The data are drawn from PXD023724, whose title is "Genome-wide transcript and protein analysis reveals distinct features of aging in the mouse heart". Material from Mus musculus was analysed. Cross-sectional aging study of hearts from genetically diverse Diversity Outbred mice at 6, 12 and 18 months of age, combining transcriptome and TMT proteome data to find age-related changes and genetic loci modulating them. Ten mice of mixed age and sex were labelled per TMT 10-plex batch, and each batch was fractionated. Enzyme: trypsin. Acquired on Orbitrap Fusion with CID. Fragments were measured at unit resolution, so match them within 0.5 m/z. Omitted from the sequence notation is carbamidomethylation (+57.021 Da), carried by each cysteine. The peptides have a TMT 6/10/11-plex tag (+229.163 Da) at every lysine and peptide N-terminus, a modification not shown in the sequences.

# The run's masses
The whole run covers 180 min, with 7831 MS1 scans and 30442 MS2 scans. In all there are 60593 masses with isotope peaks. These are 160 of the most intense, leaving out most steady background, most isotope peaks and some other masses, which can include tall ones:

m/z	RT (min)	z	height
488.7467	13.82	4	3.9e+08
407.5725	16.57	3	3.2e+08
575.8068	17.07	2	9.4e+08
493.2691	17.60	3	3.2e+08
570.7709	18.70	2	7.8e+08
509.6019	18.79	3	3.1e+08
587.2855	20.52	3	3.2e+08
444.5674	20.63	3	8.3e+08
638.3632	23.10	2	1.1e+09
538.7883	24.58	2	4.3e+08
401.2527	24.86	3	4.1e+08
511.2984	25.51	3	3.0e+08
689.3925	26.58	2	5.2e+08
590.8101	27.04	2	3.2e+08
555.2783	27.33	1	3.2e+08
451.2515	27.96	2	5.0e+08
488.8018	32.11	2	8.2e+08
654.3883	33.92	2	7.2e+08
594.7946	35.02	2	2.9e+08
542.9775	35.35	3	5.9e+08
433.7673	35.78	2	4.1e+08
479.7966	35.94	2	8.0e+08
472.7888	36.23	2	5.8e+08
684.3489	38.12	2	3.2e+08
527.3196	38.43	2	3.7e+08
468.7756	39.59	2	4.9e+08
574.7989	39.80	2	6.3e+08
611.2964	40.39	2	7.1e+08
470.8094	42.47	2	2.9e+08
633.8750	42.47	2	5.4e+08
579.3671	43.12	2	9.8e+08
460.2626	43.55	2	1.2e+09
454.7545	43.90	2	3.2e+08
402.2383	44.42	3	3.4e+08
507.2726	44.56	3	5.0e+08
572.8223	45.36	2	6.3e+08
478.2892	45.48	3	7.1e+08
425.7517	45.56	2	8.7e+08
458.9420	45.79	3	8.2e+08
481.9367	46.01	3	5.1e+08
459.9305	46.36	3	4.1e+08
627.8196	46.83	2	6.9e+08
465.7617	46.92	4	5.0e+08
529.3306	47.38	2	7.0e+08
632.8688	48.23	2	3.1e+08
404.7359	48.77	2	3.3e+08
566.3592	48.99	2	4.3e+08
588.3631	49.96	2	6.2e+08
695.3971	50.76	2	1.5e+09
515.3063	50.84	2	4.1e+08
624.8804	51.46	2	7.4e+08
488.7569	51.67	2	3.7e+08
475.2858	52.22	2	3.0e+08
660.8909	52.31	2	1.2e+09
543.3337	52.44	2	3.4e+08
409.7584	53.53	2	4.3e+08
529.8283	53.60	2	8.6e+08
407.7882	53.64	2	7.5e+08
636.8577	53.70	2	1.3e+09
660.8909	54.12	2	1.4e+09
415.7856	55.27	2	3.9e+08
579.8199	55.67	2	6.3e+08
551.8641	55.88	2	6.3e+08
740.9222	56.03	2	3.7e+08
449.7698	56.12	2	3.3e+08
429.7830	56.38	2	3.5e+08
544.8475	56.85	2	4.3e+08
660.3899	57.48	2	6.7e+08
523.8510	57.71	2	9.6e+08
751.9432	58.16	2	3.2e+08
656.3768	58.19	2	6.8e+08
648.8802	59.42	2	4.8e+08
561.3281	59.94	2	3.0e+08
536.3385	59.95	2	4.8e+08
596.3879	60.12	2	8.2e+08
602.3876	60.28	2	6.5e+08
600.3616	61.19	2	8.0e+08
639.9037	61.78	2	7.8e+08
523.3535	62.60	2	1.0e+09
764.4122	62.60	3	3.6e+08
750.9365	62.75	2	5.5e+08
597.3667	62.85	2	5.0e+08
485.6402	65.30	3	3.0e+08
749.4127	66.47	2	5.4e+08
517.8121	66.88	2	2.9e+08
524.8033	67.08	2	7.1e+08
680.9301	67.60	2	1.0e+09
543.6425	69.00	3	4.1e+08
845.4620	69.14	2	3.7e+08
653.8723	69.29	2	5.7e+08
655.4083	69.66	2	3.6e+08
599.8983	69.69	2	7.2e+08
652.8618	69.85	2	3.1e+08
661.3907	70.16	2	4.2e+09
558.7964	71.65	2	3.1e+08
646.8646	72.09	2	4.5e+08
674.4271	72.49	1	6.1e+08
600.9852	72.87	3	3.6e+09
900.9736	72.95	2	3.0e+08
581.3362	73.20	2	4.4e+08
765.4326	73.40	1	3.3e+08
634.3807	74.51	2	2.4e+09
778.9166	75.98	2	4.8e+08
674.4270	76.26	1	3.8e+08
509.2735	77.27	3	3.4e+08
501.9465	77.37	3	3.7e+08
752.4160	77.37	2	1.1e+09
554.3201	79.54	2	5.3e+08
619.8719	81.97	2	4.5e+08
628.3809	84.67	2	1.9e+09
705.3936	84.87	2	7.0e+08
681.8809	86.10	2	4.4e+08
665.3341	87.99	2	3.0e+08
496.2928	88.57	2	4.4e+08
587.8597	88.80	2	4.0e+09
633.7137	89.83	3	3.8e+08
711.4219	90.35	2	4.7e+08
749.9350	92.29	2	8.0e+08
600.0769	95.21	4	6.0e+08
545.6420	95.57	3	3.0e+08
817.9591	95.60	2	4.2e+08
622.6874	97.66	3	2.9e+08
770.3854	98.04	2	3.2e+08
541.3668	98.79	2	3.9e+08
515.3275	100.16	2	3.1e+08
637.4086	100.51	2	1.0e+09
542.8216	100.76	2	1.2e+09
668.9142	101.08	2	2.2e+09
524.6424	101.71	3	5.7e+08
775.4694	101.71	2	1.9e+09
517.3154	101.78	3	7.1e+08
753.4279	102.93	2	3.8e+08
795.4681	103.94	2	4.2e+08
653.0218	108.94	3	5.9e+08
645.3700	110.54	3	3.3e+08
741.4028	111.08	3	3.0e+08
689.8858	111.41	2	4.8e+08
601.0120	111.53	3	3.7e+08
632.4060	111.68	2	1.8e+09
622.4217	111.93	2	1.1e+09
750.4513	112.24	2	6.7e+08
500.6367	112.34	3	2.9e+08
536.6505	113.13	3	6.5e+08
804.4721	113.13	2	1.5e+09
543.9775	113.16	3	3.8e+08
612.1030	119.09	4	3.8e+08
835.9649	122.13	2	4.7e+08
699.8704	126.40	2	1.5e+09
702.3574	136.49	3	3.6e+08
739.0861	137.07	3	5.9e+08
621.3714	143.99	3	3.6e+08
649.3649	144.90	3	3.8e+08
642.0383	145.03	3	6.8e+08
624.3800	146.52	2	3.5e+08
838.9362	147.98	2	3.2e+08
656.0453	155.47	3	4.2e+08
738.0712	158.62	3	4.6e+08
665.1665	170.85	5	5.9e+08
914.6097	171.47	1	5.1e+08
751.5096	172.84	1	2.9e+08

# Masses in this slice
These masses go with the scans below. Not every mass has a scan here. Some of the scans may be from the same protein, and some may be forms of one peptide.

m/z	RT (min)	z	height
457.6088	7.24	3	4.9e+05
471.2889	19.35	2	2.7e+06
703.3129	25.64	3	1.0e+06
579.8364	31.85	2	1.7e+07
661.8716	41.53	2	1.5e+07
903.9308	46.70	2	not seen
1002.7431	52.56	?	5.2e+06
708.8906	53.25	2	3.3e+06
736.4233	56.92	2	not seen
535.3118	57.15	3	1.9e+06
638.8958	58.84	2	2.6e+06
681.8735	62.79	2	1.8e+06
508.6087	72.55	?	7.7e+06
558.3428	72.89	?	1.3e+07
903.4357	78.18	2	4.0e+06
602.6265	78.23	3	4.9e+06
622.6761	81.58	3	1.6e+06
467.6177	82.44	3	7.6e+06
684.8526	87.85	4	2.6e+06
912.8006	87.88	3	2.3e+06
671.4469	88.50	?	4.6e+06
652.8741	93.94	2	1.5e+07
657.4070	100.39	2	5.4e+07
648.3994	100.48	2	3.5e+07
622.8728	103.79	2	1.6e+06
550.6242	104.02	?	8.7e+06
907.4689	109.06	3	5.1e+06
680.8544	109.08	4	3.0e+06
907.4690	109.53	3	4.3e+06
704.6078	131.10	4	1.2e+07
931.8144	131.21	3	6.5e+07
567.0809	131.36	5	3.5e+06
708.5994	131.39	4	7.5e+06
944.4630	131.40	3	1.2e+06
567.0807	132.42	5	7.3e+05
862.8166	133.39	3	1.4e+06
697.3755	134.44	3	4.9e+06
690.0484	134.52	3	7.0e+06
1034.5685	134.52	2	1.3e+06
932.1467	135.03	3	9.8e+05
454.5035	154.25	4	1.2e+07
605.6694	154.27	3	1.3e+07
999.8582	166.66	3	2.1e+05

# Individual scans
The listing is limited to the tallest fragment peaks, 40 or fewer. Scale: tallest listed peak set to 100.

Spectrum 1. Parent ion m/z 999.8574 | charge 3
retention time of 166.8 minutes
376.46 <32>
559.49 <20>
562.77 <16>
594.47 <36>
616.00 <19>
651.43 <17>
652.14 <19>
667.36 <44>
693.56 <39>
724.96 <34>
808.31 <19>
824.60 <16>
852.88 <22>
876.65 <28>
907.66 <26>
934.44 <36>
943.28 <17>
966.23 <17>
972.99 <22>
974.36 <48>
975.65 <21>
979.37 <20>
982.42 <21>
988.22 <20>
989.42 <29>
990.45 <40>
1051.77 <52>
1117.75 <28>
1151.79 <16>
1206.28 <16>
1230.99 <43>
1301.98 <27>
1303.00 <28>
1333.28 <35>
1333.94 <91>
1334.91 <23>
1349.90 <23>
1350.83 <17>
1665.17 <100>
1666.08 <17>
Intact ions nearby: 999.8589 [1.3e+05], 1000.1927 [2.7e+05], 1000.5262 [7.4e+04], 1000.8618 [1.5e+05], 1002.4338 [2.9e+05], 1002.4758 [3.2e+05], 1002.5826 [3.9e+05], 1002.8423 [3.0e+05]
Peaks accounted for:
376.46 → y1
559.49 → b9 2+
594.47 → y3
616.00 → b10 2+
667.36 → y11 2+
693.56 → y4
724.96 → b12 2+
876.65 → b6
907.66 → y6
974.36 → b17 2+
1051.77 → y8
1117.75 → b9
1230.99 → b10
1301.98 → b11
1303.00 → b24-H2O 2+
1333.94 → y11
1334.91 → y11 13C
1665.17 → b14
1666.08 → b14 13C
Top hit: LISGEFIGALAM[Oxidation]SEPNAGSDVVSMK 0.90
Source protein: Isovaleryl-CoA dehydrogenase, mitochondrial (Ivd, Q9JHI5)

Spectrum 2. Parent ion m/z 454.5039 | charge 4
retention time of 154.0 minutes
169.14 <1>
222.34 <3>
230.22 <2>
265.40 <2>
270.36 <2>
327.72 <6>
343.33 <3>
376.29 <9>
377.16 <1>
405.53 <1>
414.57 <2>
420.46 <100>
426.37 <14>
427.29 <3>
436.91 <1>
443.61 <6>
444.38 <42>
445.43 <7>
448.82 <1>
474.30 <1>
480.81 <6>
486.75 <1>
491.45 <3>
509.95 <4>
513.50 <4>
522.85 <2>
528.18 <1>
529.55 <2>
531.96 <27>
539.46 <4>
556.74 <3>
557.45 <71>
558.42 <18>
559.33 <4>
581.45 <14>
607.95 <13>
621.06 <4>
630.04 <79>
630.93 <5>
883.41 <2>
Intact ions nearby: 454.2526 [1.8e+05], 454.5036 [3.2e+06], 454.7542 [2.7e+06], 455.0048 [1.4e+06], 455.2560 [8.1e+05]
Peaks accounted for:
343.33 → b1
376.29 → y1
377.16 → y1 13C
444.38 → b2
445.43 → b2 13C
531.96 → y7 2+
539.46 → b3-H2O
557.45 → b3
558.42 → b3 13C
581.45 → y8 2+
621.06 → y9-H2O 2+
630.04 → y9 2+
Top hit: ITLPVDFVTADK with a calcium ion in place of two protons (+37.947 Da) (unlocalised) 0.90
Source protein: Phosphoglycerate kinase 1 (Pgk1, P09411)

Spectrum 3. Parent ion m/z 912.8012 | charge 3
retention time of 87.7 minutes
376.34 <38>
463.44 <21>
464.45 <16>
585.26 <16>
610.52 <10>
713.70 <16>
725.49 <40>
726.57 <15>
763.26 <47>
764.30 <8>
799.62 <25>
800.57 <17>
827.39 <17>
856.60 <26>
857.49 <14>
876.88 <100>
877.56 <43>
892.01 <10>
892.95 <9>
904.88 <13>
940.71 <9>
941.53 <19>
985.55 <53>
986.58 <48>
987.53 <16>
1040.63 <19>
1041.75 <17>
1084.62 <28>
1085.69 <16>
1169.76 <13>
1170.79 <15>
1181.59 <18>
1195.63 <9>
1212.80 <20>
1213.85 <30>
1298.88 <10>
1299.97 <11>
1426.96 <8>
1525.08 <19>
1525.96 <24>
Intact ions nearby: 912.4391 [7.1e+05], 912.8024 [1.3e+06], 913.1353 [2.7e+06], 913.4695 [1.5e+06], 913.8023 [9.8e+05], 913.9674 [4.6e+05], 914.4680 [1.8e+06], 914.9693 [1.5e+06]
Peaks accounted for:
376.34 → y1
463.44 → y2
610.52 → y3
713.70 → b10 2+
725.49 → y4
726.57 → y4 13C
763.26 → b11 2+
799.62 → b5
800.57 → b5 13C
827.39 → b12 2+
856.60 → y5
857.49 → y5 13C
876.88 → b13 2+
985.55 → y6
1040.63 → b7
1084.62 → y7
1085.69 → y7 13C
1169.76 → b8
1195.63 → y8-NH3
1212.80 → y8
1525.08 → b11
Top hit: ELQAQLQEQQVQVEMDM[Oxidation]SK 0.95
Source protein: Desmin (Des, P31001)

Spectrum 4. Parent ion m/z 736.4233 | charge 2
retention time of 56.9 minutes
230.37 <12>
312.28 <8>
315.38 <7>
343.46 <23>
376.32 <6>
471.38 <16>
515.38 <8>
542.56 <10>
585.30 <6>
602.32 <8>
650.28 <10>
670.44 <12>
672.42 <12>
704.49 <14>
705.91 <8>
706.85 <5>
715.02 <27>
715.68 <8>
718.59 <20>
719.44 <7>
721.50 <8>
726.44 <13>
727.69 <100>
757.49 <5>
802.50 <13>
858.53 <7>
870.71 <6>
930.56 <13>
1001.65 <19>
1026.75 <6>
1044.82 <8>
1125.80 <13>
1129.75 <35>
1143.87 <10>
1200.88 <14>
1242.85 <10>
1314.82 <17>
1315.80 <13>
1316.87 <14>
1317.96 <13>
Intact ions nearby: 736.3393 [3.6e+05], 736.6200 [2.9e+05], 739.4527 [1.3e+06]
Peaks accounted for:
312.28 → y3-NH3
315.38 → a1
343.46 → b1
471.38 → b2
515.38 → y5
542.56 → b3
585.30 → y6-NH3
602.32 → y6
670.44 → b4
715.68 → y7
727.69 → p-H2O 2+
757.49 → b5
802.50 → y8
870.71 → b6
930.56 → y9
1001.65 → y10
1026.75 → b8-H2O
1044.82 → b8
1125.80 → b9-H2O
1129.75 → y11
1143.87 → b9
1200.88 → b10
Top hit: LQAQSLSSVGPR 0.99
Source protein: U4/U6.U5 tri-snRNP-associated protein 1 (Sart1, Q9Z315)

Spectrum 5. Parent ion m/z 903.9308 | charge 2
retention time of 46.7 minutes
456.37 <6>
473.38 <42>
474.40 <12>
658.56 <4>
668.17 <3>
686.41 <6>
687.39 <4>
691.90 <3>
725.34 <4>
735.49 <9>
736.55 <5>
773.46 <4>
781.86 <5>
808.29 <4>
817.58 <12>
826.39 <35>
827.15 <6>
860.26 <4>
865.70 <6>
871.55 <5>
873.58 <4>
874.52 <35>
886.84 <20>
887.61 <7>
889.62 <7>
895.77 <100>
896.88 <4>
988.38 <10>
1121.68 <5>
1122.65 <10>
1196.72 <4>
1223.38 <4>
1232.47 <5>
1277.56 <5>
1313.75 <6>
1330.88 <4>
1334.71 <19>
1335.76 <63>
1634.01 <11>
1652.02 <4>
Peaks accounted for:
456.37 → y4-NH3
473.38 → y4
474.40 → y4 13C
658.56 → a4
686.41 → b4
687.39 → b4 13C
871.55 → b6
1121.68 → y10
1334.71 → b10
Top hit: FASEANGYQDNIAR, carrying a sodium ion in place of a proton (+21.982 Da) at an undetermined site 0.25 or something else 0.75
Source protein: Desmin (Des, P31001), if the peptide is right

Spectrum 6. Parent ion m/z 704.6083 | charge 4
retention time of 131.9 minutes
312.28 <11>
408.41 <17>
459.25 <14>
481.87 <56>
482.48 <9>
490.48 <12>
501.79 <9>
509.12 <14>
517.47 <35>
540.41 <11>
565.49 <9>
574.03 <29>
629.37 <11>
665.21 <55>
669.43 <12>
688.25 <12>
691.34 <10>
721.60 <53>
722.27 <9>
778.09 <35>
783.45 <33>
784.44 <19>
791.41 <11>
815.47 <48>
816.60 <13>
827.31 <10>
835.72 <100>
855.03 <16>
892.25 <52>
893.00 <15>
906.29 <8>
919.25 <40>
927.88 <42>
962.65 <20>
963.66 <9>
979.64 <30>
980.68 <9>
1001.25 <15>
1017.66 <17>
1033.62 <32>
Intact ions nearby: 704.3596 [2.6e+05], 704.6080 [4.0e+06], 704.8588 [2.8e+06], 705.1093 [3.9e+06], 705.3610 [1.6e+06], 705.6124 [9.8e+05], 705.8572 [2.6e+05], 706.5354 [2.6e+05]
Peaks accounted for: none
Top hit: no reliable match

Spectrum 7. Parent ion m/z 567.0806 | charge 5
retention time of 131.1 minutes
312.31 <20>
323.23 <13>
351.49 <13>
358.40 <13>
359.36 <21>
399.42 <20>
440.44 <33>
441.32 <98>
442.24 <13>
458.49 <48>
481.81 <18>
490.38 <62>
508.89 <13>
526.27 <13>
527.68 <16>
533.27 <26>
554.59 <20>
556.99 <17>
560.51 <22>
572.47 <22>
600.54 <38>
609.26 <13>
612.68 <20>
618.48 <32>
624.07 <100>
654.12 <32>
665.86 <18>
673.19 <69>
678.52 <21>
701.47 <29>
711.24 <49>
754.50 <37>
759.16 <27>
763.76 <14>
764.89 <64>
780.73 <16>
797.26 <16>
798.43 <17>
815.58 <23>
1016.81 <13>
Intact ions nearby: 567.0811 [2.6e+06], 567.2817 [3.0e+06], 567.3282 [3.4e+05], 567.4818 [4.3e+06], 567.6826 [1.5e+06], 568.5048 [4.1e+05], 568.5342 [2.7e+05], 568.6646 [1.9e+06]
Peaks accounted for:
312.31 → y2
351.49 → b4 2+
359.36 → b1
440.44 → b2-H2O
441.32 → y3
442.24 → y3 13C
458.49 → b2
490.38 → y8 2+
554.59 → y9 2+
572.47 → b3
600.54 → y15 3+
624.07 → y16 3+
654.12 → y11 2+
673.19 → y17 3+
701.47 → b4
754.50 → y19 3+ or b11-H2O 2+
763.76 → b11 2+
815.58 → b5
Top hit: EVNENFAIDLIAQQPVNEVEHR and a calcium ion in place of two protons (+37.947 Da), position not fixed by the fragments 0.90
Source protein: NADH dehydrogenase [ubiquinone] iron-sulfur protein 6, mitochondrial (Ndufs6, P52503)

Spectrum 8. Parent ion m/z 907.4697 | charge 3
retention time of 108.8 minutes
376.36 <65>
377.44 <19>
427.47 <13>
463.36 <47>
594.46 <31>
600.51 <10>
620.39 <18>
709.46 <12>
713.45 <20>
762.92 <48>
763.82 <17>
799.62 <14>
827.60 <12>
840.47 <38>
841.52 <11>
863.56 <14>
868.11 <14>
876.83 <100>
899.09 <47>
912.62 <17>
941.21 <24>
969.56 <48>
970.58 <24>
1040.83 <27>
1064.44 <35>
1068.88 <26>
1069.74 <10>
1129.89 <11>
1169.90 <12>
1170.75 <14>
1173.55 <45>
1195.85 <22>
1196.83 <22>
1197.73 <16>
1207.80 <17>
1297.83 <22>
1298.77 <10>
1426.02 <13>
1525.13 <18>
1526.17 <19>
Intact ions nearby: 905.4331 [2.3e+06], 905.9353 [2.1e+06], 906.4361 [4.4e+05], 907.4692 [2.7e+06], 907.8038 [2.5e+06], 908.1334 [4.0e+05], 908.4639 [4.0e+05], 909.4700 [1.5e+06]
Relative to scan 3, the neutral mass is about 15.99 Da lighter. Recurring here: that scan's b5, b7, b10 2+, b11 2+, b13 2+, y1 and y2. Shifted by that mass: scan 3's y3 to 594.46, y4 to 709.46, y5 to 840.47, y6 to 969.56.
Peaks accounted for:
376.36 → y1
377.44 → y1 13C
463.36 → y2
594.46 → y3
600.51 → b3
709.46 → y4
713.45 → b10 2+
762.92 → b11 2+
799.62 → b5
840.47 → y5
841.52 → y5 13C
876.83 → b13 2+
912.62 → b6
941.21 → b14 2+
969.56 → y6
970.58 → y6 13C
1040.83 → b7
1064.44 → b16 2+
1129.89 → b17 2+
1173.55 → b18 2+
1297.83 → b9
1298.77 → b9 13C
Top hit: ELQAQLQEQQVQVEMDMSK 0.99
Source protein: Desmin (Des, P31001)

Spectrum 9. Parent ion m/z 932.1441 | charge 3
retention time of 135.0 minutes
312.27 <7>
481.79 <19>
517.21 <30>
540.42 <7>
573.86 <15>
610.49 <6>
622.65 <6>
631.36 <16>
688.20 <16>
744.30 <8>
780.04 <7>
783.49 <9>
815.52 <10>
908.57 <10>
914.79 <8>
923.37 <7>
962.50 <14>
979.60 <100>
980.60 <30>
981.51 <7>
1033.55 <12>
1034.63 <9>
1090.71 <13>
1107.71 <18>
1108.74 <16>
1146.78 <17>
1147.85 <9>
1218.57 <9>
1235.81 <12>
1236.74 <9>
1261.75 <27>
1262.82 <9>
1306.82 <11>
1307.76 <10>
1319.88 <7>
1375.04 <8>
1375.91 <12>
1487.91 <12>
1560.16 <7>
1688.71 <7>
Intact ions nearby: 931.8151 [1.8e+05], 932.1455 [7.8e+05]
Peaks accounted for:
312.27 → y2
540.42 → y4
688.20 → b10 2+
744.30 → b11 2+
783.49 → y6
815.52 → b5
962.50 → b6
979.60 → y8
980.60 → y8 13C
1033.55 → b7
1034.63 → b7 13C
1090.71 → y9-NH3
1107.71 → y9
1146.78 → b8
1147.85 → b8 13C
1218.57 → y21 2+ or y10-H2O
1236.74 → y10
1261.75 → b9
1262.82 → b9 13C
1487.91 → b11
Top hit: EVNENFAIDLIAQ[Deamidated]QPVNEVEHR 0.60 or EVNENFAIDLIAQQ[Deamidated]PVNEVEHR 0.35
Source protein: NADH dehydrogenase [ubiquinone] iron-sulfur protein 6, mitochondrial (Ndufs6, P52503)

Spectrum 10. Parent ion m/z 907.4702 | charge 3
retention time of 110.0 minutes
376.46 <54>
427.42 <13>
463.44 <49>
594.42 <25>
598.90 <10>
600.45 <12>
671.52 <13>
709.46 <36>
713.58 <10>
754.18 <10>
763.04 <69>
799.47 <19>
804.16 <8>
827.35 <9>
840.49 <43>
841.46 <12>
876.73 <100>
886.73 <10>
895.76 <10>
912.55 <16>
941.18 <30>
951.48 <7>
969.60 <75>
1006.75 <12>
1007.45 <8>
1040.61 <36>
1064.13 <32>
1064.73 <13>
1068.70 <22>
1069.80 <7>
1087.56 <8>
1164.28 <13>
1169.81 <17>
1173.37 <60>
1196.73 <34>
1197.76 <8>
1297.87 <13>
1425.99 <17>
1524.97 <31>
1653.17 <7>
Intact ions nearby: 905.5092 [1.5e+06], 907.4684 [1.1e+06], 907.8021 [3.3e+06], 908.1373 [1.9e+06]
The same precursor as scan 8. Shared peaks include that scan's b16 2+, b18 2+, y1, y2, y3, y4, y5 and y6.
Peaks accounted for:
376.46 → y1
463.44 → y2
594.42 → y3
598.90 → y8 2+
600.45 → b3
671.52 → b4
709.46 → y4
713.58 → b10 2+
754.18 → b11-H2O 2+
763.04 → b11 2+
799.47 → b5
827.35 → b12 2+
840.49 → y5
841.46 → y5 13C
876.73 → b13 2+
912.55 → b6
941.18 → b14 2+
951.48 → y6-H2O
969.60 → y6
1006.75 → b15 2+
1040.61 → b7
1064.13 → b16 2+
1068.70 → y7
1069.80 → y7 13C
1164.28 → b18-H2O 2+
1169.81 → b8
1173.37 → b18 2+
1196.73 → y8
1197.76 → y8 13C
1297.87 → b9
1425.99 → b10
1524.97 → b11
1653.17 → b12
Top hit: ELQAQLQEQQVQVEMDMSK 0.99
Source protein: Desmin (Des, P31001)

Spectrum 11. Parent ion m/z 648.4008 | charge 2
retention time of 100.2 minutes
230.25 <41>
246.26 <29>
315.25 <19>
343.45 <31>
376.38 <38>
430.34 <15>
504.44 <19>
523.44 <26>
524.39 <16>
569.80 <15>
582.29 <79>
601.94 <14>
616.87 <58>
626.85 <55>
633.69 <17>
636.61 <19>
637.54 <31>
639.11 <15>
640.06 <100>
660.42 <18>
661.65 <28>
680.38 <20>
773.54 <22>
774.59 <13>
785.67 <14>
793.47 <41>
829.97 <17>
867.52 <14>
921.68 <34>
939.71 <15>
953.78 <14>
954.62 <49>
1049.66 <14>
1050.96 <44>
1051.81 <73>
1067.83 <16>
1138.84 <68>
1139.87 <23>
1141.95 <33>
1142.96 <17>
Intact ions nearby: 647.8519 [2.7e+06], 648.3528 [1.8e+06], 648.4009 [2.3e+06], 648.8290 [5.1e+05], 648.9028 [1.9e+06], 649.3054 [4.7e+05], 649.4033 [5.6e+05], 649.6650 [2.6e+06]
Peaks accounted for: none
Top hit: unknown

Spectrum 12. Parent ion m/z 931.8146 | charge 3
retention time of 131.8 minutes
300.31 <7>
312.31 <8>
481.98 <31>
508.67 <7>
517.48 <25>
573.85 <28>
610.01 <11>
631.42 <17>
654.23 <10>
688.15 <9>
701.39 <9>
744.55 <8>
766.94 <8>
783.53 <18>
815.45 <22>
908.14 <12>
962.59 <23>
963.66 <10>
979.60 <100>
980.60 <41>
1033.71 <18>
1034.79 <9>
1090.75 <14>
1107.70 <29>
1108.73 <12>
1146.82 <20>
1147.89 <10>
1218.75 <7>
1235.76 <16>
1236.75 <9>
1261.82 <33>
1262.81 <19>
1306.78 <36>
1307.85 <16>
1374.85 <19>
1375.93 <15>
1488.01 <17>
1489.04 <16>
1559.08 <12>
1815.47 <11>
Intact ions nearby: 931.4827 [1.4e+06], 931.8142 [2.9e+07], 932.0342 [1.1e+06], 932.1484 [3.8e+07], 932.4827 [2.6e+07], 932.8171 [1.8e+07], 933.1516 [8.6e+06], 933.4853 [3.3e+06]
Compared with scan 7, this peptide measures about 37.94 Da lighter. Shared peaks include scan 7's b5, y2 and y11 2+. Shifted by that mass, divided by the ion's charge: that scan's b11 2+ to 744.55.
Peaks accounted for:
312.31 → y2
481.98 → b6 2+
517.48 → b7 2+
631.42 → b9 2+
654.23 → y11 2+
688.15 → b10 2+
701.39 → b4 or y12-H2O 2+
744.55 → b11 2+
766.94 → y13 2+
783.53 → y6
815.45 → b5
962.59 → b6
963.66 → b6 13C
979.60 → y8
980.60 → y8 13C
1033.71 → b7
1034.79 → b7 13C
1090.75 → y9-NH3
1107.70 → y9
1108.73 → y9 13C
1146.82 → b8
1147.89 → b8 13C
1235.76 → y10
1236.75 → y10 13C
1261.82 → b9
1262.81 → b9 13C
1306.78 → y11
1307.85 → y11 13C
1374.85 → b10
1375.93 → b10 13C
1488.01 → b11
1489.04 → b11 13C
1559.08 → b12
Top hit: EVNENFAIDLIAQQPVNEVEHR 0.99
Source protein: NADH dehydrogenase [ubiquinone] iron-sulfur protein 6, mitochondrial (Ndufs6, P52503)

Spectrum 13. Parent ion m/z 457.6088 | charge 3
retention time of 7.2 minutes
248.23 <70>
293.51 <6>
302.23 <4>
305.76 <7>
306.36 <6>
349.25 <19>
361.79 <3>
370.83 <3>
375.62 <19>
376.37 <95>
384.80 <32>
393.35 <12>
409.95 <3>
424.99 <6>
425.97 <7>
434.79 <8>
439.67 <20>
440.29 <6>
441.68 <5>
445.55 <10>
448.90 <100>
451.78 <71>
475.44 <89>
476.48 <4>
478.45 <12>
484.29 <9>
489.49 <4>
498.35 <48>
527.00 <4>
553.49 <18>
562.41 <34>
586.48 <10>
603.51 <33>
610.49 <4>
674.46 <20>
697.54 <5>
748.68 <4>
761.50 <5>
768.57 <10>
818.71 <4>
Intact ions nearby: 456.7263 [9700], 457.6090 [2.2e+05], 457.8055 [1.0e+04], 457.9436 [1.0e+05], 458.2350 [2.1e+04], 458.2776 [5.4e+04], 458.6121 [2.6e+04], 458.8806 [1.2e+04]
Peaks accounted for:
302.23 → b4 2+
349.25 → y4 2+
376.37 → y1
384.80 → y5 2+
448.90 → y6 2+
451.78 → p-H2O 3+
475.44 → b3
476.48 → b3 13C
484.29 → y7 2+
498.35 → b8 2+
603.51 → b4
674.46 → b5
697.54 → y4
768.57 → y5
Top hit: SSAQAAHIK 0.99
Source protein: Carboxypeptidase D (Cpd, O89001)

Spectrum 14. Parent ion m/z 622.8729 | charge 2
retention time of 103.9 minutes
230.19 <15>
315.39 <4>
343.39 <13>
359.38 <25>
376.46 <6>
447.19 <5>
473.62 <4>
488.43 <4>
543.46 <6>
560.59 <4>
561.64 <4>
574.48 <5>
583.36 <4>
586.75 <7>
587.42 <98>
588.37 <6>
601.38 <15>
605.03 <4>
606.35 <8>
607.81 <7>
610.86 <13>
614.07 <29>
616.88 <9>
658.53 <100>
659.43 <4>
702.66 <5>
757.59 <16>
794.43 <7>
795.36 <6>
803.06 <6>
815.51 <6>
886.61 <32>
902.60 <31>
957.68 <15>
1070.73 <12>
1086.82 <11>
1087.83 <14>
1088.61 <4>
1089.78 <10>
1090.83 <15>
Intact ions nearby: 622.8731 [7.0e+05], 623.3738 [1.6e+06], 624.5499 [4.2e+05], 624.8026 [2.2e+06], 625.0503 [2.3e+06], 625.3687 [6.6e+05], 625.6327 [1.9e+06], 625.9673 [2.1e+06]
Peaks accounted for:
315.39 → a1
343.39 → b1
359.38 → y3
488.43 → y4
543.46 → b3
587.42 → y5
588.37 → y5 13C
614.07 → p-H2O 2+
658.53 → b4
659.43 → b4 13C
757.59 → b5
815.51 → y7
886.61 → b6
902.60 → y8
957.68 → b7
1070.73 → b8
Top hit: LSLDVEALR 0.99
Source protein: Desmoplakin (Dsp, E9Q557)

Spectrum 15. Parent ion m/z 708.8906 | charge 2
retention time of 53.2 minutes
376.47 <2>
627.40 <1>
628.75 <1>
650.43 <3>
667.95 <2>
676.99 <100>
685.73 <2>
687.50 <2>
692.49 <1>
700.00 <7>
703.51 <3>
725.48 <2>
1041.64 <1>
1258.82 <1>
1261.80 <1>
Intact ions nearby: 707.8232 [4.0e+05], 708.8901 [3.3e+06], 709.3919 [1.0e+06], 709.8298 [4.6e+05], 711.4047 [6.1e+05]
Peaks accounted for:
376.47 → y1
692.49 → b4
700.00 → p-H2O 2+
725.48 → y4
1041.64 → b7
Top hit: SLM[Oxidation]DEVVK, carrying a sodium ion in place of a proton (+21.982 Da) at an undetermined site 0.40 or something else 0.60
Source protein: Phosphoglycerate kinase 1 (Pgk1, P09411), if the peptide is right

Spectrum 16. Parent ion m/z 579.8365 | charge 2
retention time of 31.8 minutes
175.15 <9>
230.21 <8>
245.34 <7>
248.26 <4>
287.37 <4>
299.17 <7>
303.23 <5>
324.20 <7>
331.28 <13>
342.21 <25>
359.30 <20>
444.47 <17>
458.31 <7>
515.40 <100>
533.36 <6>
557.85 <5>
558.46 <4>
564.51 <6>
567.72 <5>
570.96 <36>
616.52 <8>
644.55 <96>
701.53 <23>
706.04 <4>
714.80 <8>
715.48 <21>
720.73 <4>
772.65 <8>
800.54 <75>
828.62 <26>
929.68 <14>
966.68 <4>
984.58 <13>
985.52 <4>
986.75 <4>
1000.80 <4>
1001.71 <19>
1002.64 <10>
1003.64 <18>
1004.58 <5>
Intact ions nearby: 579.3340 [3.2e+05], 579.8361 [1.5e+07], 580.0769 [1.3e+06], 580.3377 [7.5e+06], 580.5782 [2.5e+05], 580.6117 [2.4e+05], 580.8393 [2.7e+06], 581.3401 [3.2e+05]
Peaks accounted for:
175.15 → y1
245.34 → y2-NH3
303.23 → a1
331.28 → b1
342.21 → y3-NH3
359.30 → y3
444.47 → b2
458.31 → y4
515.40 → y5 or b3
570.96 → p-H2O 2+
616.52 → a4
644.55 → y6 or b4
701.53 → b5
715.48 → y7
772.65 → a6
800.54 → b6
828.62 → y8
966.68 → b8-H2O
984.58 → b8
985.52 → b8 13C
Top hit: TLAEGVPSR 0.99
Source protein: a variant or close relative of Igk protein (Igk, I6L978)

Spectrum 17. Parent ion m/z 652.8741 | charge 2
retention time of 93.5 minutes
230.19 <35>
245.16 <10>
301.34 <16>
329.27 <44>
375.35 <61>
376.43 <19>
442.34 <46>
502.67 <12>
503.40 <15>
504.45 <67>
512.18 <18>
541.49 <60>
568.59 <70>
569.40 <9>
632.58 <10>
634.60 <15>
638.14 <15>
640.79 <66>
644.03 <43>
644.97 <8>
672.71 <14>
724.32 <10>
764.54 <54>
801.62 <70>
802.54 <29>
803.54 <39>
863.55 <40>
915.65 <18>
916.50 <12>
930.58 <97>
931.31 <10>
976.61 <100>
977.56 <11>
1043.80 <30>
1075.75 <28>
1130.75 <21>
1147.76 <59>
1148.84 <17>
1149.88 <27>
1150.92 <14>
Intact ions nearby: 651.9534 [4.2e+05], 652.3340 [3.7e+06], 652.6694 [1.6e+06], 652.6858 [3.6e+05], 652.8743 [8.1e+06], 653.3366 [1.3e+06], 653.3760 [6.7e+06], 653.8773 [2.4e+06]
Peaks accounted for:
245.16 → y2-NH3
301.34 → a1
329.27 → b1
375.35 → y3
376.43 → y3 13C
442.34 → b2
504.45 → y4
541.49 → b3
644.03 → p-H2O 2+
764.54 → y6
801.62 → b5
802.54 → b5 13C
863.55 → y7
930.58 → b6
976.61 → y8
977.56 → y8 13C
1043.80 → b7
1130.75 → b8
Top hit: VLVMEEISR 0.99
Source protein: Isovaleryl-CoA dehydrogenase, mitochondrial (Ivd, Q9JHI5)

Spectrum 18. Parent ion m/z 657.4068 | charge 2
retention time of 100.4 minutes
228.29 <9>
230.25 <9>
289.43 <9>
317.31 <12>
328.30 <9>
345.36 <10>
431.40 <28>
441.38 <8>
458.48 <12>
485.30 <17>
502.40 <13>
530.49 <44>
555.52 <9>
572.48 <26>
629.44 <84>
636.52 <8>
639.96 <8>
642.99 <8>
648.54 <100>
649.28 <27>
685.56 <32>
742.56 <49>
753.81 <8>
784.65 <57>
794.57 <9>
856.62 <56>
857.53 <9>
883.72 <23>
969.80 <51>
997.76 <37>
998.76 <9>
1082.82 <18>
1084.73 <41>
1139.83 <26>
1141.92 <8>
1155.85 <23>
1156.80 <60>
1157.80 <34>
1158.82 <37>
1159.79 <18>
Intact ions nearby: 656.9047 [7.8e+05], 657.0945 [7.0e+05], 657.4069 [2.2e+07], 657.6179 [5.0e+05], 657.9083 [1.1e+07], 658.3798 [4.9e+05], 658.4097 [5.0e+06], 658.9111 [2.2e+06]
Peaks accounted for:
289.43 → a1
317.31 → b1
328.30 → y3-NH3
345.36 → y3
431.40 → b2
441.38 → y4-NH3
458.48 → y4
502.40 → a3
530.49 → b3
555.52 → y5-NH3
572.48 → y5
629.44 → b4
648.54 → p-H2O 2+
685.56 → y6
742.56 → b5
784.65 → y7
856.62 → b6
857.53 → b6 13C
883.72 → y8
969.80 → b7
997.76 → y9
998.76 → y9 13C
1082.82 → b8
1139.83 → b9
Top hit: SNVVINLIGR 0.99
Source protein: NADH dehydrogenase [ubiquinone] 1 alpha subcomplex subunit 9, mitochondrial (Ndufa9, Q9DC69)

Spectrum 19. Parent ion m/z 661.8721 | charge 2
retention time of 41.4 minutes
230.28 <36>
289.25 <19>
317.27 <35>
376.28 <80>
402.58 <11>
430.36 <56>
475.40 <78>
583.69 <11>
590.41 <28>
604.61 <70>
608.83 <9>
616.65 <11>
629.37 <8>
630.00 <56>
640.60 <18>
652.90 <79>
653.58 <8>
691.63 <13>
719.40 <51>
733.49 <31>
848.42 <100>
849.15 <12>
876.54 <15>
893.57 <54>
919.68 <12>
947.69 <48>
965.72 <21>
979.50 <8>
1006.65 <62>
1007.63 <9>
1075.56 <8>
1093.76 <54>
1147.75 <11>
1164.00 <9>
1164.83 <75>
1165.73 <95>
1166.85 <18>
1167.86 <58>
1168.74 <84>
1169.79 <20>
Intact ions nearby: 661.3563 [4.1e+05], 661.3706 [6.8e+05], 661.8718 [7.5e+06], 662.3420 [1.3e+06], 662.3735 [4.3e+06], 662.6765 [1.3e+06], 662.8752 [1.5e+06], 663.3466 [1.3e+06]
Peaks accounted for:
289.25 → a1
317.27 → b1
376.28 → y1
430.36 → b2
475.40 → y2
590.41 → b3
604.61 → y3
652.90 → p-H2O 2+
719.40 → b4
733.49 → y4
848.42 → b5
876.54 → y5-NH3
893.57 → y5
1006.65 → y6
1007.63 → y6 13C
Top hit: SLCEEVK 0.99
Source protein: Desmoplakin (Dsp, E9Q557)

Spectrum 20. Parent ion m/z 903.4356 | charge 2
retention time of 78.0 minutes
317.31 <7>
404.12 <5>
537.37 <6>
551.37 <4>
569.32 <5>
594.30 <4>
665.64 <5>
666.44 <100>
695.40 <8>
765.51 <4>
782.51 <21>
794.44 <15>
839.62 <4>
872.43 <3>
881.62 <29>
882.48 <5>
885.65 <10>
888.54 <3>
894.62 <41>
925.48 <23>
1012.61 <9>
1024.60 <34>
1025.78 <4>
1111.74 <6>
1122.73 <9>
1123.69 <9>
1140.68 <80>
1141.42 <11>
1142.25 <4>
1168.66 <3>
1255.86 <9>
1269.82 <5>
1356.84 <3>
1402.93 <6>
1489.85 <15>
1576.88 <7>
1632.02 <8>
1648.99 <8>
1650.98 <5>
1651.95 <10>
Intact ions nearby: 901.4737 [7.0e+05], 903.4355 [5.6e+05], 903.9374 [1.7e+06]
Peaks accounted for:
317.31 → b1
404.12 → b2
537.37 → y4
551.37 → b3
666.44 → b4
695.40 → y6
765.51 → y7-NH3
782.51 → y7
794.44 → b5
881.62 → y8
882.48 → y8 13C
894.62 → p-H2O 2+
925.48 → b6
1012.61 → y9
1024.60 → b7
1025.78 → b7 13C
1111.74 → b8
1122.73 → y10-H2O
1123.69 → y10-NH3
1140.68 → y10
1168.66 → b9
1255.86 → y11
1269.82 → b10
1356.84 → b11
1402.93 → y12
1489.85 → y13
1632.02 → b13
Top hit: SSFDQMVSGTSFQR 0.99
Source protein: 2-oxoglutarate dehydrogenase-like, mitochondrial (Ogdhl, B2RXT3)

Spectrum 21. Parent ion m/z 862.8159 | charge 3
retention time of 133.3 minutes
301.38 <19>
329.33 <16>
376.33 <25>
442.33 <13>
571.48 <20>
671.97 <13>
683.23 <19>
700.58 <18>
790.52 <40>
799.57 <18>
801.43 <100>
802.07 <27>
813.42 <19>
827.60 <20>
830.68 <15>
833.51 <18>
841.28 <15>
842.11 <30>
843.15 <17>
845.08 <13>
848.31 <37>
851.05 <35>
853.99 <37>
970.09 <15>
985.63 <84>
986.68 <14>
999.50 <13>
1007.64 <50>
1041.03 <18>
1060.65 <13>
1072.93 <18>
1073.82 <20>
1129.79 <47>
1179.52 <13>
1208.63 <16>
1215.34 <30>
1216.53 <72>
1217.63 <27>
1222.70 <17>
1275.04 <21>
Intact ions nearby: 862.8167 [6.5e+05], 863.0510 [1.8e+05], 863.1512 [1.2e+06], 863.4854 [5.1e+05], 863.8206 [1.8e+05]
Peaks accounted for: none
Top hit: not identified

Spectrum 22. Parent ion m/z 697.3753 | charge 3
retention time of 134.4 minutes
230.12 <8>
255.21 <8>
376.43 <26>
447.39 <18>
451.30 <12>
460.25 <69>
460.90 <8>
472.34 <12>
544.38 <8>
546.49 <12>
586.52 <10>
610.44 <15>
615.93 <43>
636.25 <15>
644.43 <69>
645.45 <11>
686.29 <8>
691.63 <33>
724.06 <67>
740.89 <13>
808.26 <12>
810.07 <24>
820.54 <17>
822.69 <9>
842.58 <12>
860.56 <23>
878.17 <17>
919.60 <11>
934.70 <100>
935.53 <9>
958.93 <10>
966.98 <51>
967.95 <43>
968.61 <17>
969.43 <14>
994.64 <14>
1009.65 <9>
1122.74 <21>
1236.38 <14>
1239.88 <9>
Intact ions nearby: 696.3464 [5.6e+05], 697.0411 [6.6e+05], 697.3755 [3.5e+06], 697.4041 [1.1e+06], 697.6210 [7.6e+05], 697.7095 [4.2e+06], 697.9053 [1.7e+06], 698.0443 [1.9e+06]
Peaks accounted for: none
Top hit: unidentified

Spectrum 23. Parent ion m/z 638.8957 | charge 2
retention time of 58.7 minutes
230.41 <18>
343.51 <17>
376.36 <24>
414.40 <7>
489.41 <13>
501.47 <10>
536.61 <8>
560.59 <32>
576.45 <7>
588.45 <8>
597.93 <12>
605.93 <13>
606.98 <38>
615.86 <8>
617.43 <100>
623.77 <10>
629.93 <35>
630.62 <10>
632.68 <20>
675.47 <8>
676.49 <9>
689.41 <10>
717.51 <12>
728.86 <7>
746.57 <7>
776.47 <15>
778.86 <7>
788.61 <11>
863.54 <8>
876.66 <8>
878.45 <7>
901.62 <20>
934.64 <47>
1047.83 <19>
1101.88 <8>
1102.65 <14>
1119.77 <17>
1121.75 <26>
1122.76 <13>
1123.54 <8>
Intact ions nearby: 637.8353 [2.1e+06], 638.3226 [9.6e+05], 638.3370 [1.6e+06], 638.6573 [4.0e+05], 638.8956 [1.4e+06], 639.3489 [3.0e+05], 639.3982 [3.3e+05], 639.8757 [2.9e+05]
Peaks accounted for:
343.51 → b1
376.36 → y1
489.41 → y2
501.47 → b3
560.59 → y3
588.45 → b4
629.93 → p-H2O 2+
689.41 → y4
717.51 → b5
776.47 → y5
788.61 → b6
901.62 → b7
934.64 → y7
Top hit: ISASEALK 0.98
Source protein: Myosin light chain kinase family member 4 (Mylk4, Q5SUV5)

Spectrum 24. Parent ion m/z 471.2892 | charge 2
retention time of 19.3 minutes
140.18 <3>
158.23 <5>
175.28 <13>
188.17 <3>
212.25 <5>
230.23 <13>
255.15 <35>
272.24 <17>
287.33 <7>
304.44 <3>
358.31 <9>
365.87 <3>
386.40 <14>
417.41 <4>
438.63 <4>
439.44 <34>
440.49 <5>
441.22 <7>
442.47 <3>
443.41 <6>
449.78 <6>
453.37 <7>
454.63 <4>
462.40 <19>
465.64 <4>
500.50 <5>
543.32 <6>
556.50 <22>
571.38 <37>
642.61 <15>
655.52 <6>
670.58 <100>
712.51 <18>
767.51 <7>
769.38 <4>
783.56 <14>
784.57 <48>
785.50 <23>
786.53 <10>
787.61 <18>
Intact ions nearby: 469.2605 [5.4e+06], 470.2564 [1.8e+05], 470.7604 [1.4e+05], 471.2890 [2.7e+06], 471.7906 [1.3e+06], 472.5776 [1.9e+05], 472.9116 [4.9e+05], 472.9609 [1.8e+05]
Peaks accounted for:
158.23 → y1-NH3
175.28 → y1
272.24 → y2
287.33 → b1
358.31 → a2
386.40 → b2
442.47 → y4
443.41 → b3
462.40 → p-H2O 2+
500.50 → b4
556.50 → y6
571.38 → b5
655.52 → y7
670.58 → b6
767.51 → b7
Top hit: GVGGAVPR 0.99
Source protein: Solute carrier family 25 member 34 (Slc25a34, A2ADF7)

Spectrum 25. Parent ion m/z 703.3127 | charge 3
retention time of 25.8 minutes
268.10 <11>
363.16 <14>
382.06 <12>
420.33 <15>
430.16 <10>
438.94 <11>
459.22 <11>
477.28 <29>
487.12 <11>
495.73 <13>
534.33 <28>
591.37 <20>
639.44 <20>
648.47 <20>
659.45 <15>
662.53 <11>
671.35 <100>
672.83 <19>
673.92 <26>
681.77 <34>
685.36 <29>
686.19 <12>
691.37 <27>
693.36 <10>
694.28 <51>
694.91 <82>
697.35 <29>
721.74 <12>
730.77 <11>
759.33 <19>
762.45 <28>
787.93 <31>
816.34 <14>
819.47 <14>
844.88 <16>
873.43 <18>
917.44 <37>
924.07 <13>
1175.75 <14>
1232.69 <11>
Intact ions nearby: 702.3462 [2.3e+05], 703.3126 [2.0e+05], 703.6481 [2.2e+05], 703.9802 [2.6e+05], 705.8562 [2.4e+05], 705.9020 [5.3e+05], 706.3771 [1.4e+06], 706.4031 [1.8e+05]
Peaks accounted for:
363.16 → y3
420.33 → y4
438.94 → y12 2+
477.28 → y5
495.73 → y14 2+
534.33 → y6
591.37 → y7
648.47 → y8
673.92 → b12 2+
693.36 → b13-H2O 2+
697.35 → p-H2O 3+
730.77 → b14 2+
759.33 → b15 2+
762.45 → y10
787.93 → b16 2+
816.34 → b17 2+
819.47 → y11
844.88 → b18 2+
873.43 → b19 2+
917.44 → b5
924.07 → b20 2+
1175.75 → b9
1232.69 → b10
Top hit: YEMTYSGGGGGGGGGGGGGTSR 0.99
Source protein: Desmoplakin (Dsp, E9Q557)

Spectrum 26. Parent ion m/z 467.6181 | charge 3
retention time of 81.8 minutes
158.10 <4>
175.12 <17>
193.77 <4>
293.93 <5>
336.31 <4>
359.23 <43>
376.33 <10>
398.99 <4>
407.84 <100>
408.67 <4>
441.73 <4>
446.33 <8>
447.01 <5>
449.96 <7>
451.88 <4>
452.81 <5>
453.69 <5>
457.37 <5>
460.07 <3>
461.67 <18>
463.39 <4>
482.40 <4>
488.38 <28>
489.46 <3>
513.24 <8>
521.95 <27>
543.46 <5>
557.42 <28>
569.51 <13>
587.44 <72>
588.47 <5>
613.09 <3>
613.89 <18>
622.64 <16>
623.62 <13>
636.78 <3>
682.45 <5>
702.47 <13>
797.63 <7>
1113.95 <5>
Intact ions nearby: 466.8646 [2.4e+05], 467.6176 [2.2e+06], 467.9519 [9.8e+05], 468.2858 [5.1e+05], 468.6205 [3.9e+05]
Relative to scan 14, the neutral mass is about 156.10 Da heavier. Shared peaks include that scan's y3, y4 and y5.
Peaks accounted for:
158.10 → y1-NH3
175.12 → y1
193.77 → b1 2+
293.93 → b3 2+
359.23 → y3
398.99 → b5-H2O 2+
407.84 → b5 2+
451.88 → y8 2+
457.37 → b6 2+
461.67 → p-H2O 3+
482.40 → b2-NH3
488.38 → y4
489.46 → y4 13C
513.24 → b7-H2O 2+ or b7-NH3 2+
521.95 → b7 2+
557.42 → b8 2+
569.51 → b3-NH3 or y5-H2O
587.44 → y5
588.47 → y5 13C
613.89 → b9 2+
682.45 → b4-NH3
702.47 → y6
Top hit: RLSLDVEALR 0.98
Source protein: Desmoplakin (Dsp, E9Q557)

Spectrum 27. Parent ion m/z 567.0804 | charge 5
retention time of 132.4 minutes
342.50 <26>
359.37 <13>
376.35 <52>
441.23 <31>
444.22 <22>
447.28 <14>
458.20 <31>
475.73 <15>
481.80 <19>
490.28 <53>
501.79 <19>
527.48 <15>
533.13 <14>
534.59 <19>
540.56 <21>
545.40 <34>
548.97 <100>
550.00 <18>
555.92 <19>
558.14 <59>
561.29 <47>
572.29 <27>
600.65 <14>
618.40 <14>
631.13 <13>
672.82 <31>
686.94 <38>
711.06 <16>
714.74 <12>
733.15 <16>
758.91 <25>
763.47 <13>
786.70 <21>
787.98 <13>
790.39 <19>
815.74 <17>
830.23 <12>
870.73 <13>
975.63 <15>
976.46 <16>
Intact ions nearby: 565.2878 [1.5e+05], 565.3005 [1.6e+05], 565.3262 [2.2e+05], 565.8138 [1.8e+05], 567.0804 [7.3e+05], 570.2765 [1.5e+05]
Peaks accounted for:
359.37 → b1
441.23 → y3
458.20 → b2
490.28 → y8 2+
572.29 → b3
600.65 → y15 3+
763.47 → b11 2+
975.63 → b15 2+
Top hit: EVNENFAIDLIAQQPVNEVEHR + a calcium ion in place of two protons (+37.947 Da) (site open) 0.40 or something else 0.60
Source protein: NADH dehydrogenase [ubiquinone] iron-sulfur protein 6, mitochondrial (Ndufs6, P52503), if the peptide is right

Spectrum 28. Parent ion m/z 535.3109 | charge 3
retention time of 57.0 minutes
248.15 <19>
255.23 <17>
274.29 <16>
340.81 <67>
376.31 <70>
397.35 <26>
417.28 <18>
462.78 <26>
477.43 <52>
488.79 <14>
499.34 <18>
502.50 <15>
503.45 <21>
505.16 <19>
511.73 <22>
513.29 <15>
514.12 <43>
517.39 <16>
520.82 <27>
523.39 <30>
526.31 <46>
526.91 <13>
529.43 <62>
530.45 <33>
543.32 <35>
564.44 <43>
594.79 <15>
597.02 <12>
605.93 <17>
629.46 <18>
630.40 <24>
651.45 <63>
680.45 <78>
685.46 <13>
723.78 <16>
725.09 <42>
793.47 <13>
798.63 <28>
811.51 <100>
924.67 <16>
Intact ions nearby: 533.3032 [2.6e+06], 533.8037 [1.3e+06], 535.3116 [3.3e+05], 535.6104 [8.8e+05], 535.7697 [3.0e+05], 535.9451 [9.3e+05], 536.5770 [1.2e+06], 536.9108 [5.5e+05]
Peaks accounted for:
340.81 → b4 2+
376.31 → y1
397.35 → b5 2+ or y5-H2O 2+
462.78 → y6 2+
477.43 → y2
520.82 → b7 2+
529.43 → p-H2O 3+
543.32 → b3
564.44 → y3
605.93 → b9-H2O 2+
629.46 → y9-H2O 2+
651.45 → y4
680.45 → b4
793.47 → b5 or y5-H2O
811.51 → y5
924.67 → y6
Top hit: VTLHICSSTK 0.99
Source protein: Protein odr-4 homolog (Odr4, Q4PJX1)

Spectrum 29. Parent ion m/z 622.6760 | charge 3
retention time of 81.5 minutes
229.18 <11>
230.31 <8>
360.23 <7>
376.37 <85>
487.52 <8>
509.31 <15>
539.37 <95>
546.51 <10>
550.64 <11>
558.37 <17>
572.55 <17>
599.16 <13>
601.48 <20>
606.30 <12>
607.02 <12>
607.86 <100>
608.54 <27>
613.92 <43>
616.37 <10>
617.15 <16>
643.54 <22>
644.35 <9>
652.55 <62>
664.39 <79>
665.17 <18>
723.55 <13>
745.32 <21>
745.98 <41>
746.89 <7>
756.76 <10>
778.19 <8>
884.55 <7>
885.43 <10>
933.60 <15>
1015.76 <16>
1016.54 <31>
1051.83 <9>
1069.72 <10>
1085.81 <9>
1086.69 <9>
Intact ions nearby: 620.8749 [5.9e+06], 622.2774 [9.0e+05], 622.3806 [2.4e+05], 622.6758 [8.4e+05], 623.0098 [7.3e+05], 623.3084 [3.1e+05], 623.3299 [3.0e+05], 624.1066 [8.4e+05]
Peaks accounted for:
376.37 → y1
539.37 → y2
572.55 → b8 2+
599.16 → b9-H2O 2+
607.86 → b9 2+
617.15 → p-H2O 3+
652.55 → y3
664.39 → b10 2+
723.55 → y4
745.98 → b11 2+
933.60 → y6 or b6
Top hit: TCQQEGPLALYK 0.99
Source protein: Solute carrier family 25 member 34 (Slc25a34, A2ADF7)

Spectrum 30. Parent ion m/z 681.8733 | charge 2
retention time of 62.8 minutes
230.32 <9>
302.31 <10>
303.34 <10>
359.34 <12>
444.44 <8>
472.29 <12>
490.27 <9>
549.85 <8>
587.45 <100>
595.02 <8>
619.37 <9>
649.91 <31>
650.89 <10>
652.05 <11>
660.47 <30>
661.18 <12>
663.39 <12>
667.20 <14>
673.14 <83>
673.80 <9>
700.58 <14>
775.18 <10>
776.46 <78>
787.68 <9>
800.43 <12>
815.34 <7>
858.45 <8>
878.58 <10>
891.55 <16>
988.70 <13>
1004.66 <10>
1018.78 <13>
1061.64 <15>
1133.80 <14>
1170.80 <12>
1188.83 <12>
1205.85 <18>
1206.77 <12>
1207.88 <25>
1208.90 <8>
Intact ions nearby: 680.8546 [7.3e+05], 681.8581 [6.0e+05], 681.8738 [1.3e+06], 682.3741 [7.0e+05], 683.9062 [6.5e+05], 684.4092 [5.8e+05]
Peaks accounted for:
359.34 → b1
444.44 → a2
472.29 → b2 or y4-NH3
587.45 → b3
663.39 → y6
673.14 → p-H2O 2+
673.80 → p-NH3 2+
700.58 → b4
776.46 → y7
787.68 → b5
891.55 → y8
988.70 → b7
1004.66 → y9
1170.80 → b9-H2O
1188.83 → b9
Top hit: ELDLSSNSLR 0.99
Source protein: Leucine-rich repeat and transmembrane domain-containing protein 1 (Lrtm1, Q8BXQ3)

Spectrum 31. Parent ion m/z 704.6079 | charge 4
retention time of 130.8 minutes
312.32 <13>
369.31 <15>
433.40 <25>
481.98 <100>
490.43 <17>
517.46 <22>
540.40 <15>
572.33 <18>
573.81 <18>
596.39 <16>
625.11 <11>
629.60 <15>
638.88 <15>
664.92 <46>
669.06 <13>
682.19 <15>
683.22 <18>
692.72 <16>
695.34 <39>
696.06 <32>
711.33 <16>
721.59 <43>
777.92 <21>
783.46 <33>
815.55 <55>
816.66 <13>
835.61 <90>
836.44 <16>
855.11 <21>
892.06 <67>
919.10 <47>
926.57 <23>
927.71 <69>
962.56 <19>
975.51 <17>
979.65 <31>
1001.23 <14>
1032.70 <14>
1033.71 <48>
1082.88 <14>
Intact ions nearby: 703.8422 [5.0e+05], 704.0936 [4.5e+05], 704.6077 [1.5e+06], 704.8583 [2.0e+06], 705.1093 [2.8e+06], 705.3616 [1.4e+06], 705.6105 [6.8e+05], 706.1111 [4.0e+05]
Peaks accounted for: none
Top hit: unknown

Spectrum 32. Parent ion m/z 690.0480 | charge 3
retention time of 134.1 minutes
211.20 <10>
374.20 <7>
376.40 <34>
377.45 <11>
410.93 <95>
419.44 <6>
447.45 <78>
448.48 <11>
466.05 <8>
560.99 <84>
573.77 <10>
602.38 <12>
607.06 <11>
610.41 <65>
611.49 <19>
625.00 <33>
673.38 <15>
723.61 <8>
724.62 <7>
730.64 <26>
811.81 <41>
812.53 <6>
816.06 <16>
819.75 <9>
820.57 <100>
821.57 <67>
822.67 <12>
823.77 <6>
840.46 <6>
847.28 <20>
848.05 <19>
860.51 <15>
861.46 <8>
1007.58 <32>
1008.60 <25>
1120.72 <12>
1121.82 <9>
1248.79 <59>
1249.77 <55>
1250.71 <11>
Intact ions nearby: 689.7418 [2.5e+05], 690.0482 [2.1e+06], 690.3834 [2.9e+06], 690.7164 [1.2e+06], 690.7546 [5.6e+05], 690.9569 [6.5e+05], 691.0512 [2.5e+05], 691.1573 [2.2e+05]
Peaks accounted for:
376.40 → y1
377.45 → y1 13C
410.93 → y5 2+
447.45 → y2
448.48 → y2 13C
560.99 → b8 2+
610.41 → y3
611.49 → y3 13C
625.00 → b9 2+
673.38 → b10 2+
723.61 → y4
811.81 → b12 2+
820.57 → y5
821.57 → y5 13C
847.28 → b13 2+
860.51 → b6
861.46 → b6 13C
1007.58 → b7
1008.60 → b7 13C
1120.72 → b8
1121.82 → b8 13C
1248.79 → b9
1249.77 → b9 13C
Top hit: LEGDSEFLQPLYAK 0.99
Source protein: Delta-sarcoglycan (Sgcd, P82347)

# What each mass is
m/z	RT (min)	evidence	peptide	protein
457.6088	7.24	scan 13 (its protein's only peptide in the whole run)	SSAQAAHIK	Cpd (rests on one peptide)
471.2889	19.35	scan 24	GVGGAVPR	Slc25a34
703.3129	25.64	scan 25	YEMTYSGGGGGGGGGGGGGTSR	Dsp
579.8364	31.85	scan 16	TLAEGVPSR	a variant or close relative of Igk
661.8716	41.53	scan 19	SLCEEVK	Dsp
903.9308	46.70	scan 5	FASEANGYQDNIAR plus a sodium ion in place of a proton (+21.982 Da), site not determined (only a guess)	Des, if the peptide is right
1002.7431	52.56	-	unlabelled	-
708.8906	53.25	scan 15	SLM[Oxidation]DEVVK, carrying a sodium ion in place of a proton (+21.982 Da) at an undetermined site (only a guess)	Pgk1, if the peptide is right
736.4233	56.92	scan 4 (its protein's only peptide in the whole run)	LQAQSLSSVGPR	Sart1 (rests on one peptide)
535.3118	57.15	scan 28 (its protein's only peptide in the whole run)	VTLHICSSTK	Odr4 (rests on one peptide)
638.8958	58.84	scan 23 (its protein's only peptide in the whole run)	ISASEALK	Mylk4 (rests on one peptide)
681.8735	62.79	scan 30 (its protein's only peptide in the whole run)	ELDLSSNSLR	Lrtm1 (rests on one peptide)
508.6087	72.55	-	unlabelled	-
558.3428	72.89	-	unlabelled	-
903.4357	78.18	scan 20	SSFDQMVSGTSFQR	Ogdhl
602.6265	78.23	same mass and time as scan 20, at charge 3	SSFDQMVSGTSFQR	Ogdhl
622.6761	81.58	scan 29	TCQQEGPLALYK	Slc25a34
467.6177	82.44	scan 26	RLSLDVEALR	Dsp
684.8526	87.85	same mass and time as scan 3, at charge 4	ELQAQLQEQQVQVEMDM[Oxidation]SK	Des
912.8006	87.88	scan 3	ELQAQLQEQQVQVEMDM[Oxidation]SK	Des
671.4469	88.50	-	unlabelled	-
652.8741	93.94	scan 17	VLVMEEISR	Ivd
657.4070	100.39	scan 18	SNVVINLIGR	Ndufa9
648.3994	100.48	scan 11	unlabelled	-
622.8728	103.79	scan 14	LSLDVEALR	Dsp
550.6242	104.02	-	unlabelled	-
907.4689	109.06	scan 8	ELQAQLQEQQVQVEMDMSK	Des
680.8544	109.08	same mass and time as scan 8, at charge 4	ELQAQLQEQQVQVEMDMSK	Des
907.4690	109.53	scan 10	ELQAQLQEQQVQVEMDMSK	Des
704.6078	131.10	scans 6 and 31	unlabelled	-
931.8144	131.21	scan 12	EVNENFAIDLIAQQPVNEVEHR	Ndufs6
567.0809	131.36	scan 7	EVNENFAIDLIAQQPVNEVEHR and a calcium ion in place of two protons (+37.947 Da), position not fixed by the fragments	Ndufs6
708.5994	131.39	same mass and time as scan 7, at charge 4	EVNENFAIDLIAQQPVNEVEHR + a calcium ion in place of two protons (+37.947 Da) (site open)	Ndufs6
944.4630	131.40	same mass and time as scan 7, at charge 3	EVNENFAIDLIAQQPVNEVEHR and a calcium ion in place of two protons (+37.947 Da), position not fixed by the fragments	Ndufs6
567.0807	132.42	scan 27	EVNENFAIDLIAQQPVNEVEHR with a calcium ion in place of two protons (+37.947 Da) (unlocalised) (only a guess)	Ndufs6, if the peptide is right
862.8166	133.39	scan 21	unlabelled	-
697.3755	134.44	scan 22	unlabelled	-
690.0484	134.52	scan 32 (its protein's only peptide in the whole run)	LEGDSEFLQPLYAK	Sgcd (rests on one peptide)
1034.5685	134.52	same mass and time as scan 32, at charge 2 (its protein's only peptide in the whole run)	LEGDSEFLQPLYAK	Sgcd (rests on one peptide)
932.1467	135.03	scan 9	EVNENFAIDLIAQ[Deamidated]QPVNEVEHR (site uncertain)	Ndufs6
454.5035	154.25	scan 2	ITLPVDFVTADK and a calcium ion in place of two protons (+37.947 Da), position not fixed by the fragments	Pgk1
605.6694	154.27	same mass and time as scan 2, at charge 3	ITLPVDFVTADK, carrying a calcium ion in place of two protons (+37.947 Da) at an undetermined site	Pgk1
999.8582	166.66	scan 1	LISGEFIGALAM[Oxidation]SEPNAGSDVVSMK	Ivd

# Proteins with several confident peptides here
- Scans 1 and 17: 2 peptides of Isovaleryl-CoA dehydrogenase, mitochondrial (Ivd, Q9JHI5). These scans cover residues 110-118 and 154-178 of its 424 residues.
- Scans 14, 19, 25 and 26: 4 peptides of Desmoplakin (Dsp, E9Q557). These scans cover residues 28-49, 1416-1422 and 1668-1677 of its 2883 residues.
- Scans 24 and 29: 2 peptides of Solute carrier family 25 member 34 (Slc25a34, A2ADF7). These scans cover residues 183-190 and 272-283 of its 318 residues.